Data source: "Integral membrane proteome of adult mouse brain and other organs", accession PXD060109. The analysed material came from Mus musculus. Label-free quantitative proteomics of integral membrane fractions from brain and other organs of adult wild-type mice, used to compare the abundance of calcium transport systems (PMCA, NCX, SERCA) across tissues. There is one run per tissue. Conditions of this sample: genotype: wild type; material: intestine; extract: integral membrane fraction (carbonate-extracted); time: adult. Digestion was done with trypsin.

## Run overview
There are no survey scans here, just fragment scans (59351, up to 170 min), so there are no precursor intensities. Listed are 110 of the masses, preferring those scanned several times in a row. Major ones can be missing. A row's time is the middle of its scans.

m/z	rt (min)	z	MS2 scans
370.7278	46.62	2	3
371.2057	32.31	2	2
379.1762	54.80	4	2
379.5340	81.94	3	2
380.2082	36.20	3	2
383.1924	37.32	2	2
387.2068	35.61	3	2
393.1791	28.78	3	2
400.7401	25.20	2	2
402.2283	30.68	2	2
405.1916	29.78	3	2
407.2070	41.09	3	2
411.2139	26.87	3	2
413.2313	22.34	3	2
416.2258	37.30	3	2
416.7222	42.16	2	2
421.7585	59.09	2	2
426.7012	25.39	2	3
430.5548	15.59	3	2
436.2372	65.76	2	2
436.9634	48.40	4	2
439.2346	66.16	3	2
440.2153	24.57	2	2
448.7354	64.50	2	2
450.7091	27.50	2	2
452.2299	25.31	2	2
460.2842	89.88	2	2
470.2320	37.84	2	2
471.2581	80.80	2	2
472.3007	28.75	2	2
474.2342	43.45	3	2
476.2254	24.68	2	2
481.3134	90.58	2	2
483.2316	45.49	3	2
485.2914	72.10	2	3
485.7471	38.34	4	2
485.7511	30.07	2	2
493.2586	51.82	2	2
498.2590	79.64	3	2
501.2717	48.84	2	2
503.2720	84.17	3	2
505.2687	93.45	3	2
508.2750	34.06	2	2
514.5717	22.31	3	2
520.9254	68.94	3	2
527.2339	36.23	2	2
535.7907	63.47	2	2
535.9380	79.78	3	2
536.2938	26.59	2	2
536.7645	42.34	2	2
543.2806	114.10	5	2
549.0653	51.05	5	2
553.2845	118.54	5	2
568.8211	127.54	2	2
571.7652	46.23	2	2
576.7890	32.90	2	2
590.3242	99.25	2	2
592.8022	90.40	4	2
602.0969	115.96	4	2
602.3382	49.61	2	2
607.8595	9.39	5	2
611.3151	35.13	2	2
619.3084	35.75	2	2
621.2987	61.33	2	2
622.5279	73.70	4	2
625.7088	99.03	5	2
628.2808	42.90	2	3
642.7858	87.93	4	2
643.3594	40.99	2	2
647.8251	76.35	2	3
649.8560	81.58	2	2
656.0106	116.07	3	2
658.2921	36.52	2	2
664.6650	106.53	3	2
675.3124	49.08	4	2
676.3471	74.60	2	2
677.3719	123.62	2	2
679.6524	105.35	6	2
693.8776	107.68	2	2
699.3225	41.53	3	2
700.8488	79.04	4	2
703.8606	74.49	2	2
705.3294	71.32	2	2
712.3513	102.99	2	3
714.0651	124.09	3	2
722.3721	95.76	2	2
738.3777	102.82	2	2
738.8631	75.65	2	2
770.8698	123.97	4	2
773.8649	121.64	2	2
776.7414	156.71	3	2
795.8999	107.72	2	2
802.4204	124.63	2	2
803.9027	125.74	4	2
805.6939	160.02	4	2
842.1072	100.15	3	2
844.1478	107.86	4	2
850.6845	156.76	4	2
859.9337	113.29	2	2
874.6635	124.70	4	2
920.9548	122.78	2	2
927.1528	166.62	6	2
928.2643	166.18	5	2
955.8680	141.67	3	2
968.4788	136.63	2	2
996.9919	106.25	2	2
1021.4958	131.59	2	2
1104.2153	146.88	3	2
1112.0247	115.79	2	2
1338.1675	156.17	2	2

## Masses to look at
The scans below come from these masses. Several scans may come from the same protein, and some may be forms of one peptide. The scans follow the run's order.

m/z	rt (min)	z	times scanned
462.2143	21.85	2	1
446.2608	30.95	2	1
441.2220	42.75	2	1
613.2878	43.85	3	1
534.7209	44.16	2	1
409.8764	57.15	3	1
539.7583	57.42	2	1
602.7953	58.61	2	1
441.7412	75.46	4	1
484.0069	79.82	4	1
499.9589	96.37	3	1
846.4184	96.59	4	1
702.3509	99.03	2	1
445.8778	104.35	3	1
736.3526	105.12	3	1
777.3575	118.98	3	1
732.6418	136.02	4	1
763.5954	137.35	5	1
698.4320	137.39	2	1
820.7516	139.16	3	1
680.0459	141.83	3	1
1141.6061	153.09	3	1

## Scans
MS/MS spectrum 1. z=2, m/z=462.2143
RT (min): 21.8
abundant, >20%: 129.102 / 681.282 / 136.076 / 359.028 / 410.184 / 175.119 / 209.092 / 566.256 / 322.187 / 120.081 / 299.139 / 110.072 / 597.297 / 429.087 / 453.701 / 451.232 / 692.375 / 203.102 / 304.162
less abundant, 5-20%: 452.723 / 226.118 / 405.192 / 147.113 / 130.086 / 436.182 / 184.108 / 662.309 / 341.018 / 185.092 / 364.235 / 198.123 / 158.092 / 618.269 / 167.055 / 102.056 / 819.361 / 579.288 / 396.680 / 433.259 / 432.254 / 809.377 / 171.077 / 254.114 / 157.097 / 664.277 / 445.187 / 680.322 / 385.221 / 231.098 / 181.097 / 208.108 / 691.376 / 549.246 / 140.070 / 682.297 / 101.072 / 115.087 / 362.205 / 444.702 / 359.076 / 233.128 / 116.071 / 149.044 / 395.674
Interpretation: NKDDEFR
ID confidence: firm
Competing matches: n/a
Fragment annotation:
- 102.056: Imm-E
- 120.081: Imm-F
- 158.092: y1-NH3
- 175.119: y1
- 226.118: b2-NH3
- 322.187: y2
- 396.680: y6-NH3++
- 405.192: y6++
- 451.232: y3
- 453.701: parent-NH3++
- 566.256: y4
- 681.282: y5
- 809.377: y6

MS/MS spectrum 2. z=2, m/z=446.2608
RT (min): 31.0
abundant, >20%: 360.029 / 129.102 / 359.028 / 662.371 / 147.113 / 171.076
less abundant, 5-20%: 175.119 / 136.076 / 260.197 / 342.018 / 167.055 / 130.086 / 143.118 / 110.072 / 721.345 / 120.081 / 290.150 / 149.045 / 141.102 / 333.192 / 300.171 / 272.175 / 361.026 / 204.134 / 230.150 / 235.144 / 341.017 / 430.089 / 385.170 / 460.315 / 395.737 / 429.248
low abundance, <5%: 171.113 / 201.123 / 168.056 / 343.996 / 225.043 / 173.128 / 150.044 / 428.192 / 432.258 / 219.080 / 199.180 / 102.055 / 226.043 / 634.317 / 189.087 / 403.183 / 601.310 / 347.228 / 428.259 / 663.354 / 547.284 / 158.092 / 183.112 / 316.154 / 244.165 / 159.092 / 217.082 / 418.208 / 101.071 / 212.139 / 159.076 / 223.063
Interpretation: TKSDLSLK
ID confidence: firm
Competing matches: n/a
Fragment annotation:
- 129.102: y1-H2O
- 130.086: y1-NH3
- 147.113: y1
- 212.139: b2-H2O
- 230.150: b2
- 260.197: y2
- 347.228: y3
- 395.737: y7++
- 460.315: y4
- 662.371: y6

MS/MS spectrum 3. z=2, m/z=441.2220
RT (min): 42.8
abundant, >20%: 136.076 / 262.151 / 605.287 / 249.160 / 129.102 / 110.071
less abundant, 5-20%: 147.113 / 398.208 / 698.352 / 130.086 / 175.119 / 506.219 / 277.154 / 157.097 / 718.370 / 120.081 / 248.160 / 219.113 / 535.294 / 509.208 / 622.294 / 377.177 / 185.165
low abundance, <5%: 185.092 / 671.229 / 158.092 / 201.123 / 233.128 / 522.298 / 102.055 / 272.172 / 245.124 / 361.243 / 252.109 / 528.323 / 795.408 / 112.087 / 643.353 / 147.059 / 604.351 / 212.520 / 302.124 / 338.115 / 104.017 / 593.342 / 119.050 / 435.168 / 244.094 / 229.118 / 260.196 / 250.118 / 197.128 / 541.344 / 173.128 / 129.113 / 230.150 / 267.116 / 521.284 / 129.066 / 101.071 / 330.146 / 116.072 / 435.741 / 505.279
Interpretation: YLVEDSR
ID confidence: firm
Competing matches: n/a
Fragment annotation:
- 102.055: Imm-E
- 112.087: Imm-R-NH3
- 129.113: Imm-R
- 136.076: Imm-Y
- 158.092: y1-NH3
- 175.119: y1
- 201.123: int VE-CO
- 229.118: int VE
- 245.124: y2-NH3
- 249.160: a2
- 262.151: y2
- 277.154: b2
- 377.177: y3
- 506.219: y4
- 605.287: y5
- 718.370: y6

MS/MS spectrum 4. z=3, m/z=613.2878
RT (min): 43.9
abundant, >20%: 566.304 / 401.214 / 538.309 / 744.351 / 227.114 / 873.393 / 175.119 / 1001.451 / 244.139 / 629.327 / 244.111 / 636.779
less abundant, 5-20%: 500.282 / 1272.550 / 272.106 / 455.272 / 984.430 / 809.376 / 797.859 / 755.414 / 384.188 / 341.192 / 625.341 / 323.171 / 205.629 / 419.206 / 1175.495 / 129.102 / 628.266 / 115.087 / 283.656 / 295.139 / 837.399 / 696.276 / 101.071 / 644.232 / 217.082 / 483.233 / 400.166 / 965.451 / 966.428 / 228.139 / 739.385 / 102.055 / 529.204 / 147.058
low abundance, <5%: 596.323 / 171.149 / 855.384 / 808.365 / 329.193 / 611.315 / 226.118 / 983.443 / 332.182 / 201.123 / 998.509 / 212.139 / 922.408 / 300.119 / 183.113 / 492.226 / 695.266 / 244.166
Interpretation: SRPPQPC(pam)QEDEVPER
ID confidence: good
Competing matches: n/a
Fragment annotation:
- 101.071: Imm-Q
- 102.055: Imm-E
- 175.119: y1
- 226.118: int PQ
- 227.114: b2-NH3
- 244.111: int PC(pam)-CO
- 244.139: b2
- 272.106: int PC(pam)
- 283.656: b5++
- 323.171: int PPQ
- 332.182: b6++
- 341.192: b3
- 384.188: y3-NH3
- 400.166: int QPC(pam)
- 401.214: y3
- 419.206: b7++
- 483.233: b8++
- 492.226: y8-H2O++
- 500.282: y4
- 529.204: int PC(pam)QE
- 538.309: a5
- 566.304: b5
- 611.315: y5-H2O
- 628.266: y10-NH3++
- 629.327: y5
- 636.779: y10++
- 644.232: int PC(pam)QED
- 744.351: y6
- 797.859: y13++
- 837.399: b7
- 855.384: y7-H2O
- 873.393: y7
- 965.451: b8
- 983.443: y8-H2O
- 984.430: y8-NH3
- 1001.451: y8
- 1175.495: y9
- 1272.550: y10

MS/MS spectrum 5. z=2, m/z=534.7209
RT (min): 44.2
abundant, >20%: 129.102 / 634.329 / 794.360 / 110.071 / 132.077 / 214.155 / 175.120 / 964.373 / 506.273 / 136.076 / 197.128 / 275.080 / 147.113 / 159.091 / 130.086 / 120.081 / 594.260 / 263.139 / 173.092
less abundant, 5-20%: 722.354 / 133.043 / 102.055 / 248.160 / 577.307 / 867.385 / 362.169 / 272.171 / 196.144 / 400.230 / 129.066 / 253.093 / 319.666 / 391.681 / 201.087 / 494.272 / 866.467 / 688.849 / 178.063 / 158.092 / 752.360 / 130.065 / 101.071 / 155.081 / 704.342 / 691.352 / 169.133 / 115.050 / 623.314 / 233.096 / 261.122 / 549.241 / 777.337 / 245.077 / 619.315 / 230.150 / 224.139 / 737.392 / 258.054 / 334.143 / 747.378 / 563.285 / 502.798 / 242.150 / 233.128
Interpretation: NC(cam)C(cam)GASRPF
ID confidence: firm
Competing matches: n/a
Fragment annotation:
- 120.081: Imm-F
- 133.043: Imm-C(cam)
- 258.054: b2-NH3
- 263.139: y2
- 275.080: b2
- 506.273: y4
- 577.307: y5
- 634.329: y6
- 777.337: y7-NH3
- 794.360: y7

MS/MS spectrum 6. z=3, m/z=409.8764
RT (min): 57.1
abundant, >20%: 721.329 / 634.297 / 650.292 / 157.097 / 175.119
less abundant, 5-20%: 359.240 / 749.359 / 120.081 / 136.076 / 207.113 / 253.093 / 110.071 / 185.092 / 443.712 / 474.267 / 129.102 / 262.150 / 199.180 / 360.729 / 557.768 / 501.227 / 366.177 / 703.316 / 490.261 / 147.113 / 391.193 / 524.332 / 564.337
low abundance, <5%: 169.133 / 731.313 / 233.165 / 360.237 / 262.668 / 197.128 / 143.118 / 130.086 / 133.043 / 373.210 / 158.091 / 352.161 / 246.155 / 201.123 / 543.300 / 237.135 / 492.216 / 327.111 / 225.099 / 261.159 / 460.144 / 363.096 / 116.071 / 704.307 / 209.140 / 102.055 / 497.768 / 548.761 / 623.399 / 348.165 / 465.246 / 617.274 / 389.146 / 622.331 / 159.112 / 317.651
Interpretation: LLDHVC(cam)VESR
ID confidence: firm
Competing matches: n/a
Fragment annotation:
- 102.055: Imm-E
- 110.071: Imm-H
- 133.043: Imm-C(cam)
- 158.091: y1-NH3
- 175.119: y1
- 199.180: a2
- 262.150: y2
- 352.161: int DHV
- 366.177: y6-H2O++
- 389.146: int C(cam)VE
- 391.193: y3
- 443.712: y7++
- 465.246: int LDHV
- 490.261: y4
- 492.216: y8-H2O++
- 501.227: y8++
- 548.761: y9-H2O++
- 557.768: y9++
- 650.292: y5
- 749.359: y6

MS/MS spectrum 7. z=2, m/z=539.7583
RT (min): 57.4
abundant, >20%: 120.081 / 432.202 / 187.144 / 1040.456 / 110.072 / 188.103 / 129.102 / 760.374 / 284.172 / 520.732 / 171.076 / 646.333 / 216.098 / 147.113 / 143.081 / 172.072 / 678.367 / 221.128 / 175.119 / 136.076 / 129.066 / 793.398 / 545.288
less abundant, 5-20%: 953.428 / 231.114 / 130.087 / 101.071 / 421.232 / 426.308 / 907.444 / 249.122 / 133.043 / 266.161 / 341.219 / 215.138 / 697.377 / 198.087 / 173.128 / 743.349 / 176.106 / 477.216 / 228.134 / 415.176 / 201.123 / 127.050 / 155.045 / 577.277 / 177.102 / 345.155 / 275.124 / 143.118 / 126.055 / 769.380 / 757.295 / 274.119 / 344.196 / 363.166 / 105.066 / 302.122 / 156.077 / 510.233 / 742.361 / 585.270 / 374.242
Interpretation: GNFNTLPC(cam)R
ID confidence: firm
Competing matches: n/a
Fragment annotation:
- 120.081: Imm-F
- 133.043: Imm-C(cam)
- 155.045: b2-NH3
- 172.072: b2
- 175.119: y1
- 415.176: b4-H2O
- 432.202: y3
- 545.288: y4
- 646.333: y5
- 742.361: y6-H2O
- 743.349: y6-NH3
- 760.374: y6
- 907.444: y7
Likely co-fragmented peptide: NTFTLSC(cam)DGSLHHK, charge 3, m/z 539.59; its peaks: y1 147.113, b2 216.098, y2 284.172, b3 363.166, y3 421.232, y6 678.367, y7 793.398, y8 953.428, y9 1040.456

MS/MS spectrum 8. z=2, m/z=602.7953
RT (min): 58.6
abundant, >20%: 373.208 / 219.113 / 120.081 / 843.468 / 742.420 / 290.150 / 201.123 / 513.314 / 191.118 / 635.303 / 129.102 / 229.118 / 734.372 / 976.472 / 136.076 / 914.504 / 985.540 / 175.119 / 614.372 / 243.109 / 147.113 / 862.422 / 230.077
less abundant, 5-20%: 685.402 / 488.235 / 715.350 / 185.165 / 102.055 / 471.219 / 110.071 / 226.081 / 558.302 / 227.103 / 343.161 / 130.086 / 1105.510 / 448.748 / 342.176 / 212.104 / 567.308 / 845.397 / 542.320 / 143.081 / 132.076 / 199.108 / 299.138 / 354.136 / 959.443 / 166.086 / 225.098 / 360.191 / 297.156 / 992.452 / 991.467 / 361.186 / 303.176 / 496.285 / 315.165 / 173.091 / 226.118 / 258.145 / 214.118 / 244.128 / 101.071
Interpretation: VENQVFDPEK
ID confidence: firm
Competing matches: n/a
Fragment annotation:
- 101.071: Imm-Q
- 102.055: Imm-E
- 120.081: Imm-F
- 129.102: y1-H2O
- 130.086: y1-NH3
- 147.113: y1
- 201.123: a2
- 229.118: b2
- 258.145: y2-H2O
- 315.165: a3
- 342.176: int NQV
- 343.161: b3
- 373.208: y3
- 471.219: b4
- 488.235: y4
- 635.303: y5
- 734.372: y6
- 845.397: y7-NH3
- 862.422: y7
- 959.443: y8-NH3
- 976.472: y8
- 1105.510: y9
Likely co-fragmented peptide: FAAATGATPIAGR, charge 2, m/z 602.33; its peaks: y1 175.119, b2 219.113, b3 290.150, y3 303.176, b4 361.186, y5 513.314, y7 685.402, y8 742.420, y9 843.468, y10 914.504, y11 985.540

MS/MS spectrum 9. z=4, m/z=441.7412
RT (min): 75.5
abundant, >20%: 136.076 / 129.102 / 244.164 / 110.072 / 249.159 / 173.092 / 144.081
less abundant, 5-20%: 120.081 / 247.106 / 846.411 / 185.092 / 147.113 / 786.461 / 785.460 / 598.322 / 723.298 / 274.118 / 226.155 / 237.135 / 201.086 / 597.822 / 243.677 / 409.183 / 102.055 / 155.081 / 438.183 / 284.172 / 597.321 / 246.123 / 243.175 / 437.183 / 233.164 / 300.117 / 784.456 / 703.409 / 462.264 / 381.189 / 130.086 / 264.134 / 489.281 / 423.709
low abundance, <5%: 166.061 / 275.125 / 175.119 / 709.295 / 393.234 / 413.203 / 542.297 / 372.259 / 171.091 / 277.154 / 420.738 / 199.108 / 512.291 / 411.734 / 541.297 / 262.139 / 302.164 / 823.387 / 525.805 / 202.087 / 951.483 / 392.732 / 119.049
Interpretation: DPPEKFPLHTINTVR
ID confidence: good
Competing matches: n/a
Fragment annotation:
- 102.055: Imm-E
- 110.072: Imm-H
- 120.081: Imm-F
- 175.119: y1
- 185.092: a2
- 411.734: y7-H2O++
- 420.738: y7++
- 489.281: y4
- 525.805: y9++
- 703.409: y6

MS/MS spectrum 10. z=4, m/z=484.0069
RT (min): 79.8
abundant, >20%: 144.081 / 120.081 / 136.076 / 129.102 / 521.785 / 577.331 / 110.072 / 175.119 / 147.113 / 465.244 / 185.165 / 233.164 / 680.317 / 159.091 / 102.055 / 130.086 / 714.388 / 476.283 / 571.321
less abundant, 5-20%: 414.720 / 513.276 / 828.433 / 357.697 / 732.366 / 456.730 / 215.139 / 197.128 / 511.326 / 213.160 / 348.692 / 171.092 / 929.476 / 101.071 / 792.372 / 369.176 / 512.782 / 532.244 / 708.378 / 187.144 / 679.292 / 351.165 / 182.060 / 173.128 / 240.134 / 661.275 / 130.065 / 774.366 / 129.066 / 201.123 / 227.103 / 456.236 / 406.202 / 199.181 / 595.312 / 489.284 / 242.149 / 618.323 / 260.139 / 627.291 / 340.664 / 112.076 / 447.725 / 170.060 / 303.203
Interpretation: EKEYELVLTNHTSLTR
ID confidence: firm
Competing matches: n/a
Fragment annotation:
- 102.055: a1
- 110.072: Imm-H
- 136.076: Imm-Y
- 173.128: int SL-CO
- 175.119: y1
- 185.165: int LV-CO
- 187.144: int LT-CO
- 197.128: int LT-H2O
- 201.123: int SL
- 213.160: int LV
- 215.139: int LT
- 240.134: b2-H2O
- 348.692: y6-H2O++
- 357.697: y6++
- 369.176: b3-H2O
- 406.202: y7-NH3++
- 414.720: y7++
- 456.236: y8-H2O++
- 456.730: y8-NH3++
- 465.244: y8++
- 476.283: y4
- 512.782: y9-H2O++
- 513.276: y9-NH3++
- 521.785: y9++
- 532.244: b4-H2O
- 571.321: y10++
- 577.331: y5
- 679.292: b5
- 714.388: y6
- 774.366: b6-H2O
- 792.372: b6
- 828.433: y7
- 929.476: y8

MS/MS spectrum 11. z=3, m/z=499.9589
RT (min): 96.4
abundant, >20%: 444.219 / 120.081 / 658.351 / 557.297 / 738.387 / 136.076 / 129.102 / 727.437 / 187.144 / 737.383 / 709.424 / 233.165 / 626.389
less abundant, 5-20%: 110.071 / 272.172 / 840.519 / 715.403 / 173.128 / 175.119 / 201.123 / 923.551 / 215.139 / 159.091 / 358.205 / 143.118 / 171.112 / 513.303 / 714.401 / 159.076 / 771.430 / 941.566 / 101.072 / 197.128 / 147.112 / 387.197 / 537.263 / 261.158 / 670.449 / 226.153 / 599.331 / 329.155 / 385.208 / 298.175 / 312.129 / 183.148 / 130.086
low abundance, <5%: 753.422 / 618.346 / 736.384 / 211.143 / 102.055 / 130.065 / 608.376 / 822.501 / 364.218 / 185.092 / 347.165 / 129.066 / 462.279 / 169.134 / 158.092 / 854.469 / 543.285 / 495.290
Interpretation: KPSLSLTLTLGDRP
ID confidence: firm
Competing matches: n/a
Fragment annotation:
- 143.118: int LG-CO
- 171.112: int LG
- 173.128: int SL-CO
- 185.092: int PS
- 187.144: int LT-CO
- 197.128: int LT-H2O
- 201.123: int SL
- 215.139: int LT
- 226.153: b2
- 272.172: y2
- 298.175: int PSL
- 329.155: int GDR
- 364.218: b7++
- 385.208: int PSLS
- 387.197: y3
- 444.219: y4
- 462.279: b9-H2O++
- 495.290: b5-H2O
- 513.303: b5
- 557.297: y5
- 608.376: b6-H2O
- 626.389: b6
- 658.351: y6
- 709.424: b7-H2O
- 727.437: b7
- 753.422: y7-H2O
- 771.430: y7
- 822.501: b8-H2O
- 840.519: b8
- 854.469: y8-H2O
- 923.551: b9-H2O
- 941.566: b9

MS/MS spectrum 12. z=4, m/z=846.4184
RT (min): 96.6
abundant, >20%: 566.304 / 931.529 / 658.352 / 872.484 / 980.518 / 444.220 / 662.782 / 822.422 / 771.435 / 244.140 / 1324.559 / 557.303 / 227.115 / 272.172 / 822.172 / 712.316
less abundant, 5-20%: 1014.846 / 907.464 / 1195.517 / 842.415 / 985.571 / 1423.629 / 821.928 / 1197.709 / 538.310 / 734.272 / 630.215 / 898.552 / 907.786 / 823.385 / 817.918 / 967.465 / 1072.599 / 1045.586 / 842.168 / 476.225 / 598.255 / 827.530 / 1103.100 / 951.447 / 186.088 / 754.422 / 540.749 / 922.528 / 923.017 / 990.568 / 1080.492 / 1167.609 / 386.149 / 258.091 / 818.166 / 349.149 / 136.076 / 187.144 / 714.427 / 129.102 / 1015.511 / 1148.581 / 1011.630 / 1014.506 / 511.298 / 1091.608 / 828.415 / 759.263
Relative to scan 11, this peptide measures about 1884.79 Da heavier. The peaks in common include that scan's y2, y4, y5, y6 and y7.
Interpretation: SRPPQPC(cam)QEDEVPERKPS(ph)LSLTLTLGDRP
ID confidence: good
Competing matches: SRPPQPC(cam)QEDEVPERKPSLS(ph)LTLTLGDRP [speculative]
Positional isomers that this scan does not fully resolve.
Fragment annotation (best match):
- 227.115: b2-NH3
- 244.140: b2
- 258.091: int PC(cam)
- 272.172: y2
- 386.149: int QPC(cam)
- 444.220: y4
- 476.225: b8++
- 511.298: int PERK
- 538.310: a5
- 540.749: b9++
- 557.303: y5
- 566.304: b5
- 598.255: b10++
- 630.215: int PC(cam)QED
- 658.352: y6
- 662.782: b11++
- 712.316: b12++
- 759.263: int PC(cam)QEDE
- 771.435: y7
- 821.928: parent-H3PO4++++
- 822.172: parent-H3PO4++++ isotope
- 822.422: parent-H3PO4++++ 2nd isotope
- 823.385: b7
- 842.168: parent-NH3++++
- 842.415: parent-NH3++++ isotope
- 872.484: y8
- 931.529: y17-H3PO4++
- 951.447: b8
- 967.465: b16++
- 980.518: y17++
- 985.571: y9
- 1045.586: y19-H3PO4++
- 1072.599: y10
- 1080.492: b9
- 1103.100: y20-H3PO4++
- 1167.609: y21-H3PO4++
- 1195.517: b10
- 1324.559: b11
- 1423.629: b12

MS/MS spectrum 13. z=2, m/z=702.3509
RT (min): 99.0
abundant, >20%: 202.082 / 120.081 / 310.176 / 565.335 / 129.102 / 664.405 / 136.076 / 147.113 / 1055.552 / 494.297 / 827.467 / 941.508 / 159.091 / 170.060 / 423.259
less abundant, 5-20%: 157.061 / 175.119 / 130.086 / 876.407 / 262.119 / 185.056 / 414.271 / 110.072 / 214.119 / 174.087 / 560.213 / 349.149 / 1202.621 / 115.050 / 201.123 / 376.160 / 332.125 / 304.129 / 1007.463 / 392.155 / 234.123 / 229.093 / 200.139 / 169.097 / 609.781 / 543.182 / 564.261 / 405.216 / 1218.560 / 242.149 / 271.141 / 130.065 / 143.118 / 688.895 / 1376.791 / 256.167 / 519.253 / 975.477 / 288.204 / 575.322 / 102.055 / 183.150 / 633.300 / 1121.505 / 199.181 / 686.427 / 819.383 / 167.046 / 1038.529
Interpretation: SNFNNYVAAIYK
ID confidence: firm
Competing matches: n/a
Fragment annotation:
- 120.081: Imm-F
- 129.102: y1-H2O
- 130.086: y1-NH3
- 136.076: Imm-Y
- 147.113: y1
- 174.087: a2
- 185.056: b2-NH3
- 202.082: b2
- 229.093: int NN
- 234.123: int NF-CO
- 242.149: int VAA
- 256.167: int AAI
- 262.119: int NF
- 310.176: y2
- 332.125: b3-NH3
- 349.149: b3
- 376.160: int NFN
- 392.155: int NNY
- 405.216: int YVAA
- 423.259: y3
- 494.297: y4
- 560.213: b5-NH3
- 565.335: y5
- 664.405: y6
- 827.467: y7
- 941.508: y8
- 1038.529: y9-NH3
- 1055.552: y9
- 1202.621: y10

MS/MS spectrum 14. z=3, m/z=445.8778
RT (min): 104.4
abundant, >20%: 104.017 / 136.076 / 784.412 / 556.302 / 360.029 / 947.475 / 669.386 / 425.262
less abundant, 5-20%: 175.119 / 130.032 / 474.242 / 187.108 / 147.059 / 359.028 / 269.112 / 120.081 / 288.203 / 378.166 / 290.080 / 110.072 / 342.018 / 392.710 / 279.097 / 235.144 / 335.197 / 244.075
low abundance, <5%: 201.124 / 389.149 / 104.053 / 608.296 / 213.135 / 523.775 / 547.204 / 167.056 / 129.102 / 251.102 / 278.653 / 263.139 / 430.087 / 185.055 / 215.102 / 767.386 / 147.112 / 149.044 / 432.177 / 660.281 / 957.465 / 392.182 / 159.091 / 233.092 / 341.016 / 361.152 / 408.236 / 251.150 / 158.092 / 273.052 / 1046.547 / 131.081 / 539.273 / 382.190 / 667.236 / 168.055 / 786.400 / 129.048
Interpretation: C(pam)DVYDIMHLR
ID confidence: fair
Competing matches: n/a
Fragment annotation:
- 104.053: Imm-M
- 110.072: Imm-H
- 136.076: Imm-Y
- 147.059: a1
- 158.092: y1-NH3
- 175.119: y1
- 187.108: int DV-CO
- 213.135: y3++
- 215.102: int DV
- 235.144: int VY-CO
- 251.102: int YD-CO
- 251.150: int HL
- 263.139: int VY
- 278.653: y4++
- 279.097: int YD
- 288.203: y2
- 290.080: b2
- 335.197: y5++
- 361.152: a3
- 378.166: int DVY
- 382.190: int IMH
- 389.149: b3
- 392.182: int YDI
- 392.710: y6++
- 408.236: y3-NH3
- 425.262: y3
- 474.242: y7++
- 523.775: y8++
- 539.273: y4-NH3
- 556.302: y4
- 667.236: b5
- 669.386: y5
- 767.386: y6-NH3
- 784.412: y6
- 947.475: y7
- 1046.547: y8

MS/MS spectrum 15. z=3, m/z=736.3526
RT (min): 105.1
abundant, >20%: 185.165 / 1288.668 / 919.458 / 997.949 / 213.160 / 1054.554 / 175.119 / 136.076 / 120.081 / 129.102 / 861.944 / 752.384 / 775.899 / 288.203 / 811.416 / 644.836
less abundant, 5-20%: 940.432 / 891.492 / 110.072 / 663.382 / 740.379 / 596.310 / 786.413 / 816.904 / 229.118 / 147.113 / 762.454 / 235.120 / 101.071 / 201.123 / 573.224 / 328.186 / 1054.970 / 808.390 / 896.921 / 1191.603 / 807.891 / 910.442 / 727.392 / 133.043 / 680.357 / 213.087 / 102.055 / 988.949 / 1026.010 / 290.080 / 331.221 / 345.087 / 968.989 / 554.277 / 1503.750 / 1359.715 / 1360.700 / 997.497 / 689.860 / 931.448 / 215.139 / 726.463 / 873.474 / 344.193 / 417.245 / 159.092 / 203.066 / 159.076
Interpretation: VLDSC(cam)EGSAPHYEVFVELR
ID confidence: firm
Competing matches: n/a
Fragment annotation:
- 102.055: Imm-E
- 110.072: Imm-H
- 120.081: Imm-F
- 133.043: Imm-C(cam)
- 136.076: Imm-Y
- 159.076: int SA
- 175.119: y1
- 185.165: a2
- 201.123: int LD-CO
- 203.066: int DS
- 213.160: b2
- 229.118: int LD
- 235.120: int PH
- 288.203: y2
- 290.080: int C(cam)E
- 328.186: b3
- 417.245: y3
- 596.310: y9++
- 644.836: y10++
- 663.382: y5
- 680.357: y11++
- 752.384: y13++
- 762.454: y6
- 807.891: y14-H2O++
- 808.390: y14-NH3++
- 816.904: y14++
- 873.474: y7-H2O
- 891.492: y7
- 896.921: y15++
- 940.432: y16++
- 988.949: y17-H2O++
- 997.949: y17++
- 1054.554: y8
- 1288.668: y10
- 1359.715: y11
- 1503.750: y13

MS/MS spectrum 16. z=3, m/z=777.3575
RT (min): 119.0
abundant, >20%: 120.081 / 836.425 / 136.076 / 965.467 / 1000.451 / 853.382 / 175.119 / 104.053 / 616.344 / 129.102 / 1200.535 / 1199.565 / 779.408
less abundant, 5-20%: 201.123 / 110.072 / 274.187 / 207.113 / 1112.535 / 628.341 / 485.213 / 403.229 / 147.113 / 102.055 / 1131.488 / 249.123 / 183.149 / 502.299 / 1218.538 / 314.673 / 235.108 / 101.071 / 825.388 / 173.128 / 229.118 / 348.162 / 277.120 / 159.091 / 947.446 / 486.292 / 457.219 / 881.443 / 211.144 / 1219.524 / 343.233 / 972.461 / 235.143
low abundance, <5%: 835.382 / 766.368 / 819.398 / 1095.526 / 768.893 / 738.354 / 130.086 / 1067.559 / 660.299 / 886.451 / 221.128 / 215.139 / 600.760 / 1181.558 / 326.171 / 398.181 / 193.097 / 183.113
Interpretation: SPYHPDGVFMSFEGYNVEVR
ID confidence: firm
Competing matches: n/a
Fragment annotation:
- 102.055: Imm-E
- 104.053: Imm-M
- 110.072: Imm-H
- 120.081: Imm-F
- 136.076: Imm-Y
- 175.119: y1
- 201.123: int VE-CO
- 207.113: int SF-CO
- 229.118: int VE
- 235.108: int SF
- 249.123: int FE-CO
- 274.187: y2
- 277.120: int FE
- 398.181: int PYH
- 403.229: y3
- 457.219: a4
- 485.213: b4
- 502.299: y4
- 600.760: b11-H2O++
- 616.344: y5
- 779.408: y6
- 819.398: y7-NH3
- 825.388: a8
- 836.425: y7
- 853.382: b8
- 965.467: y8
- 972.461: a9
- 1000.451: b9
- 1112.535: y9
- 1131.488: b10
- 1181.558: y10-H2O
- 1199.565: y10

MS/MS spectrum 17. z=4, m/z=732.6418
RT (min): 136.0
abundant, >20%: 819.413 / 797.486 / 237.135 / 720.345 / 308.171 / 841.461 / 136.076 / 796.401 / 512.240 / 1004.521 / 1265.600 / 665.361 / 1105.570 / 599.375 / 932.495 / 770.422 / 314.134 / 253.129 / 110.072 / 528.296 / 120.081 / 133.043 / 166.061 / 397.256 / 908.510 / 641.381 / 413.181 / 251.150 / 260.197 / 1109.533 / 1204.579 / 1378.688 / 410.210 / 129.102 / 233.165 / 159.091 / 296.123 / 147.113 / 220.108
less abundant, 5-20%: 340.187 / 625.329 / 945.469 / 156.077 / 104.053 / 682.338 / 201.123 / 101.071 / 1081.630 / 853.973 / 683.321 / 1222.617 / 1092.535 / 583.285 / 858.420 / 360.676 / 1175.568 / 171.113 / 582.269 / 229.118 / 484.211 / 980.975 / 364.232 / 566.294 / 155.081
Interpretation: IHISDVMPTDLPGLEDLGVQPTPLELK
ID confidence: good
Competing matches: n/a
Fragment annotation:
- 101.071: Imm-Q
- 104.053: Imm-M
- 110.072: Imm-H
- 129.102: y1-H2O
- 147.113: y1
- 251.150: b2
- 260.197: y2
- 296.123: int PTD-H2O
- 314.134: int PTD
- 340.187: int PLE
- 364.232: b3
- 566.294: b5
- 599.375: y5
- 665.361: b6
- 796.401: b7
- 797.486: y7
- 858.420: b16-H2O++
- 908.510: y8-NH3
- 1081.630: y10
- 1105.570: b21-H2O++
- 1109.533: b10
- 1222.617: b11
Likely co-fragmented peptide: VHAPWEVLC(cam)TYAEIMHIK, charge 3, m/z 733.04; its peaks: b2 237.135, b3 308.171, y3 397.256, y4 528.296, y5 641.381, b6 720.345, y6 770.422, b7 819.413, y7 841.461, b8 932.495, y8 1004.521, b9 1092.535, y10 1265.600, y11 1378.688

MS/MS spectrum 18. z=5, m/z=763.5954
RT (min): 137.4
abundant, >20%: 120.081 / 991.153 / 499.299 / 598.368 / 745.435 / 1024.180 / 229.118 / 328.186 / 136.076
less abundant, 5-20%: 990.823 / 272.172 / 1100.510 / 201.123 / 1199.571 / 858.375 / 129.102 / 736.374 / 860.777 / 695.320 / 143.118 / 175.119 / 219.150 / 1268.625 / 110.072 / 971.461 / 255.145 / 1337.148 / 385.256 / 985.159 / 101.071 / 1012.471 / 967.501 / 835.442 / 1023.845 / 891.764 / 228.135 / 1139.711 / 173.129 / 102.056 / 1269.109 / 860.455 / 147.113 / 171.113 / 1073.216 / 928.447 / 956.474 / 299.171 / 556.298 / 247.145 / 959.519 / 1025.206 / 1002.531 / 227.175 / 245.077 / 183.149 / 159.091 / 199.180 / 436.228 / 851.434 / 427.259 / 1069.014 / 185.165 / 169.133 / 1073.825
Interpretation: AVQHSNVVINLIGREWETRNFDFEDVFVNIPR
ID confidence: good
Competing matches: n/a
Fragment annotation:
- 101.071: Imm-Q
- 102.056: Imm-E
- 110.072: Imm-H
- 120.081: Imm-F
- 143.118: a2
- 159.091: Imm-W
- 171.113: b2
- 175.119: y1
- 199.180: int LI-CO
- 219.150: int VF-CO
- 227.175: int LI
- 228.135: int VQ
- 245.077: int ED
- 247.145: int VF
- 255.145: y2-NH3
- 272.172: y2
- 299.171: b3
- 385.256: y3
- 436.228: b4
- 499.299: y4
- 598.368: y5
- 736.374: b7
- 745.435: y6
- 835.442: b8
- 990.823: b25+++
- 1023.845: b26+++
- 1024.180: b26+++ isotope

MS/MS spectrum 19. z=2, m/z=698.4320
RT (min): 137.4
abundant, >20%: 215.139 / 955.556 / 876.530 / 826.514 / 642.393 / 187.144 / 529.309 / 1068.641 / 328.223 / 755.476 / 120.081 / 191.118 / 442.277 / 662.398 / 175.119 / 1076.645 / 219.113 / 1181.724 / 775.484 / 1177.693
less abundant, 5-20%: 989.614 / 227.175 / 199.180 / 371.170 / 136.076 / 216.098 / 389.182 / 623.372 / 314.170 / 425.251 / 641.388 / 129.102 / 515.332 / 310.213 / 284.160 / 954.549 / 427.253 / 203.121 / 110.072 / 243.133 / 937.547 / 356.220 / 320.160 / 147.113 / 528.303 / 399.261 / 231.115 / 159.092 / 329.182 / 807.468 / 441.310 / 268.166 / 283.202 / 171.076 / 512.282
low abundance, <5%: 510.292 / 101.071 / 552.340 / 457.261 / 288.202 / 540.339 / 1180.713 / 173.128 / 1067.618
Interpretation: TLLLEALISPGLR
ID confidence: firm
Competing matches: n/a
Fragment annotation:
- 175.119: y1
- 187.144: a2
- 199.180: int LL-CO
- 215.139: b2
- 227.175: int LL
- 243.133: int LE
- 268.166: int PGL
- 288.202: y2
- 310.213: b3-H2O
- 314.170: int LEA
- 328.223: b3
- 356.220: int LLE
- 425.251: y4-NH3
- 427.253: int LLEA
- 441.310: b4
- 442.277: y4
- 512.282: y5-NH3
- 529.309: y5
- 552.340: b5-H2O
- 623.372: b6-H2O
- 641.388: b6
- 642.393: y6
- 755.476: y7
- 826.514: y8
- 937.547: y9-H2O
- 955.556: y9
- 1068.641: y10
- 1181.724: y11

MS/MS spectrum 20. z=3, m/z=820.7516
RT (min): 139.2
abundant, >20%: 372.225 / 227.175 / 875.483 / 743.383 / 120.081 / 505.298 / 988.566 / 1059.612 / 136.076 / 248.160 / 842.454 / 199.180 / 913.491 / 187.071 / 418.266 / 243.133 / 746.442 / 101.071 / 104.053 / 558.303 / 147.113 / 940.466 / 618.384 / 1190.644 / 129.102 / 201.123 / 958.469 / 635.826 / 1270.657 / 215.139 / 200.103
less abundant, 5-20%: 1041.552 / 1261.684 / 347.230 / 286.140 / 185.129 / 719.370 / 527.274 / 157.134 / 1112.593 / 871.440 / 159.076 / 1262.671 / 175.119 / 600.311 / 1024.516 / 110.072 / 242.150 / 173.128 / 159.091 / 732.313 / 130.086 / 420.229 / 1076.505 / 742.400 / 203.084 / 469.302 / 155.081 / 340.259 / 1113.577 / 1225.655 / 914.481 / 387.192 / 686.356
Interpretation: GEVTDETVFSVALAQAVGQWPGAK
ID confidence: firm
Competing matches: n/a
Fragment annotation:
- 101.071: Imm-Q
- 120.081: Imm-F
- 129.102: y1-H2O
- 130.086: y1-NH3
- 147.113: y1
- 159.076: a2
- 159.091: Imm-W
- 187.071: b2
- 201.123: y2-NH3
- 286.140: b3
- 372.225: y4
- 387.192: b4
- 558.303: y5
- 686.356: y6
- 732.313: b7
- 743.383: y7
- 842.454: y8
- 913.491: y9
- 1024.516: y10-NH3
- 1041.552: y10
- 1112.593: y11
Likely co-fragmented peptide: LLLESGEESLQAMALEQISAVTK, charge 3, m/z 820.77; its peaks: b2 227.175, y2 248.160, b3 340.259, y3 347.230, y4 418.266, b4 469.302, y5 505.298, y6 618.384, b7 742.400, y7 746.442, b8 871.440, y8 875.483, b9 958.469, y9 988.566, y10 1059.612, y11 1190.644, y12 1261.684, b12 1270.657

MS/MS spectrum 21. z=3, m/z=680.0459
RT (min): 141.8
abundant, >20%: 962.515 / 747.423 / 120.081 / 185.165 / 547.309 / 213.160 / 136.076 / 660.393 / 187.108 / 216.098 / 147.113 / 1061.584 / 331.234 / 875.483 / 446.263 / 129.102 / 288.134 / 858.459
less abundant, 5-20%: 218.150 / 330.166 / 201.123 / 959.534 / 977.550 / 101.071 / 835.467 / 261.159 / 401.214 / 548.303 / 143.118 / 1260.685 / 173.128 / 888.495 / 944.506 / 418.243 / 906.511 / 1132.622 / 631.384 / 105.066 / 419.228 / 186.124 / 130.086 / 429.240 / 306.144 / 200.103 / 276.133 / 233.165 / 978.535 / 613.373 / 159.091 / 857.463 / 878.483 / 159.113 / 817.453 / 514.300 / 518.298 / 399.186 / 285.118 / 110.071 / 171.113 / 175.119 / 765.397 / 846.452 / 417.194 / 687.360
Interpretation: VLGTFLFGAAVSQSLTDLAK
ID confidence: firm
Competing matches: n/a
Fragment annotation:
- 101.071: Imm-Q
- 120.081: Imm-F
- 129.102: y1-H2O
- 130.086: y1-NH3
- 143.118: int LG-CO
- 147.113: y1
- 159.113: int VS-CO
- 171.113: int LG
- 185.165: a2
- 187.108: int VS
- 200.103: int GAA
- 201.123: y2-NH3
- 213.160: b2
- 216.098: int SQ
- 218.150: y2
- 233.165: int FL-CO
- 261.159: int FL
- 276.133: int FGA
- 288.134: int GTF-H2O
- 306.144: int GTF
- 330.166: int LTD
- 331.234: y3
- 419.228: int LGTF
- 446.263: y4
- 518.298: b5
- 547.309: y5
- 613.373: b6-H2O
- 631.384: b6
- 660.393: y6
- 747.423: y7
- 817.453: b8-H2O
- 835.467: b8
- 858.459: y8-NH3
- 875.483: y8
- 888.495: b9-H2O
- 906.511: b9
- 944.506: y9-H2O
- 959.534: b10-H2O
- 962.515: y9
- 977.550: b10
- 1061.584: y10
- 1132.622: y11
- 1260.685: y13

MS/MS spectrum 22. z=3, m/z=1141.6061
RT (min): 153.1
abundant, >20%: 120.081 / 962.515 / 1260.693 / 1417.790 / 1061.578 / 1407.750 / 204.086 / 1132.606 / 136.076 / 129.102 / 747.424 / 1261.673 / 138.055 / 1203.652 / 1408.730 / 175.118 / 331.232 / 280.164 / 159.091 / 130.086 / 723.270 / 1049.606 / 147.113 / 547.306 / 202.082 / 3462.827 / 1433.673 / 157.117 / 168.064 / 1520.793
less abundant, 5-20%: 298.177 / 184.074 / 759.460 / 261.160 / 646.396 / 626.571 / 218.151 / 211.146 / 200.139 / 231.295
Relative to scan 21, this peptide measures about 1384.68 Da heavier. Shared peaks include that scan's y2, y3, y5, y7, y9, y10, y11 and y13.
Interpretation: SNFNNYVAAIYKVLGTFLFGAAVSQSLTDLAK
ID confidence: good
Competing matches: n/a
Fragment annotation:
- 120.081: Imm-F
- 129.102: y1-H2O
- 130.086: y1-NH3
- 136.076: Imm-Y
- 147.113: y1
- 184.074: b2-H2O
- 200.139: y2-H2O
- 202.082: b2
- 218.151: y2
- 261.160: int FL
- 331.232: y3
- 547.306: y5
- 723.270: b6-NH3
- 747.424: y7
- 962.515: y9
- 1061.578: y10
- 1132.606: y11
- 1203.652: y12
- 1260.693: y13
- 1407.750: y14

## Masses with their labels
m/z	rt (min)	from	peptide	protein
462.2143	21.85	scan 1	NKDDEFR	Alg11
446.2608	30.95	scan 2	TKSDLSLK	Tpcn1
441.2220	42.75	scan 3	YLVEDSR	Alg11
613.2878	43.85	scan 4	SRPPQPC(pam)QEDEVPER	Plpp2
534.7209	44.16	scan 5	NC(cam)C(cam)GASRPF	Plscr1
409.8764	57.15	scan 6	LLDHVC(cam)VESR	Ghdc
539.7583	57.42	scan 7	GNFNTLPC(cam)R	Tram2
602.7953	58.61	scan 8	VENQVFDPEK	Tram2
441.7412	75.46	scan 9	DPPEKFPLHTINTVR	Rhot2
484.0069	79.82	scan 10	EKEYELVLTNHTSLTR	Ghdc
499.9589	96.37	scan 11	KPSLSLTLTLGDRP	Plpp2
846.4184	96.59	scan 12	SRPPQPC(cam)QEDEVPERKPS(ph)LSLTLTLGDRP (site uncertain)	Plpp2
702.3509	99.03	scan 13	SNFNNYVAAIYK	Plpp2
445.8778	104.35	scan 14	C(pam)DVYDIMHLR (uncertain)	Ndufa9, if the peptide is right
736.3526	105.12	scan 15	VLDSC(cam)EGSAPHYEVFVELR	Ghdc
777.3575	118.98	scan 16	SPYHPDGVFMSFEGYNVEVR	Glce
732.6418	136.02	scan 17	IHISDVMPTDLPGLEDLGVQPTPLELK	Ndufa9
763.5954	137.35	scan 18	AVQHSNVVINLIGREWETRNFDFEDVFVNIPR	Ndufa9
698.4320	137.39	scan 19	TLLLEALISPGLR	Ghdc
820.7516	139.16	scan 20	GEVTDETVFSVALAQAVGQWPGAK	Ghdc
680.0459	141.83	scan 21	VLGTFLFGAAVSQSLTDLAK	Plpp2
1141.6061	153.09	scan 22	SNFNNYVAAIYKVLGTFLFGAAVSQSLTDLAK	Plpp2

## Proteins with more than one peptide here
- Scans 1 and 3: 2 peptides of GDP-Man:Man(3)GlcNAc(2)-PP-Dol alpha-1,2-mannosyltransferase (Alg11, Q3TZM9). These scans cover residues 137-143 and 347-353 of its 492 residues.
- Scans 4, 11, 12, 13, 21 and 22: 6 peptides of Phospholipid phosphatase 2 (Plpp2, Q9DAX2). These scans cover residues 86-117 and 248-276 of its 276 residues.
- Scans 6, 10, 15, 19 and 20: 5 peptides of GH3 domain-containing protein (Ghdc, Q99J23). These scans cover residues 185-197, 347-362 and 395-447 of its 532 residues.
- Scans 7 and 8: 2 peptides of Translocating chain-associated membrane protein 2 (Tram2, Q924Z5). These scans cover residues 274-292 of its 370 residues.
- Scans 17 and 18: 2 peptides of NADH dehydrogenase [ubiquinone] 1 alpha subcomplex subunit 9, mitochondrial (Ndufa9, Q9DC69). These scans cover residues 119-150 and 322-348 of its 377 residues. Scan 14 may belong here too.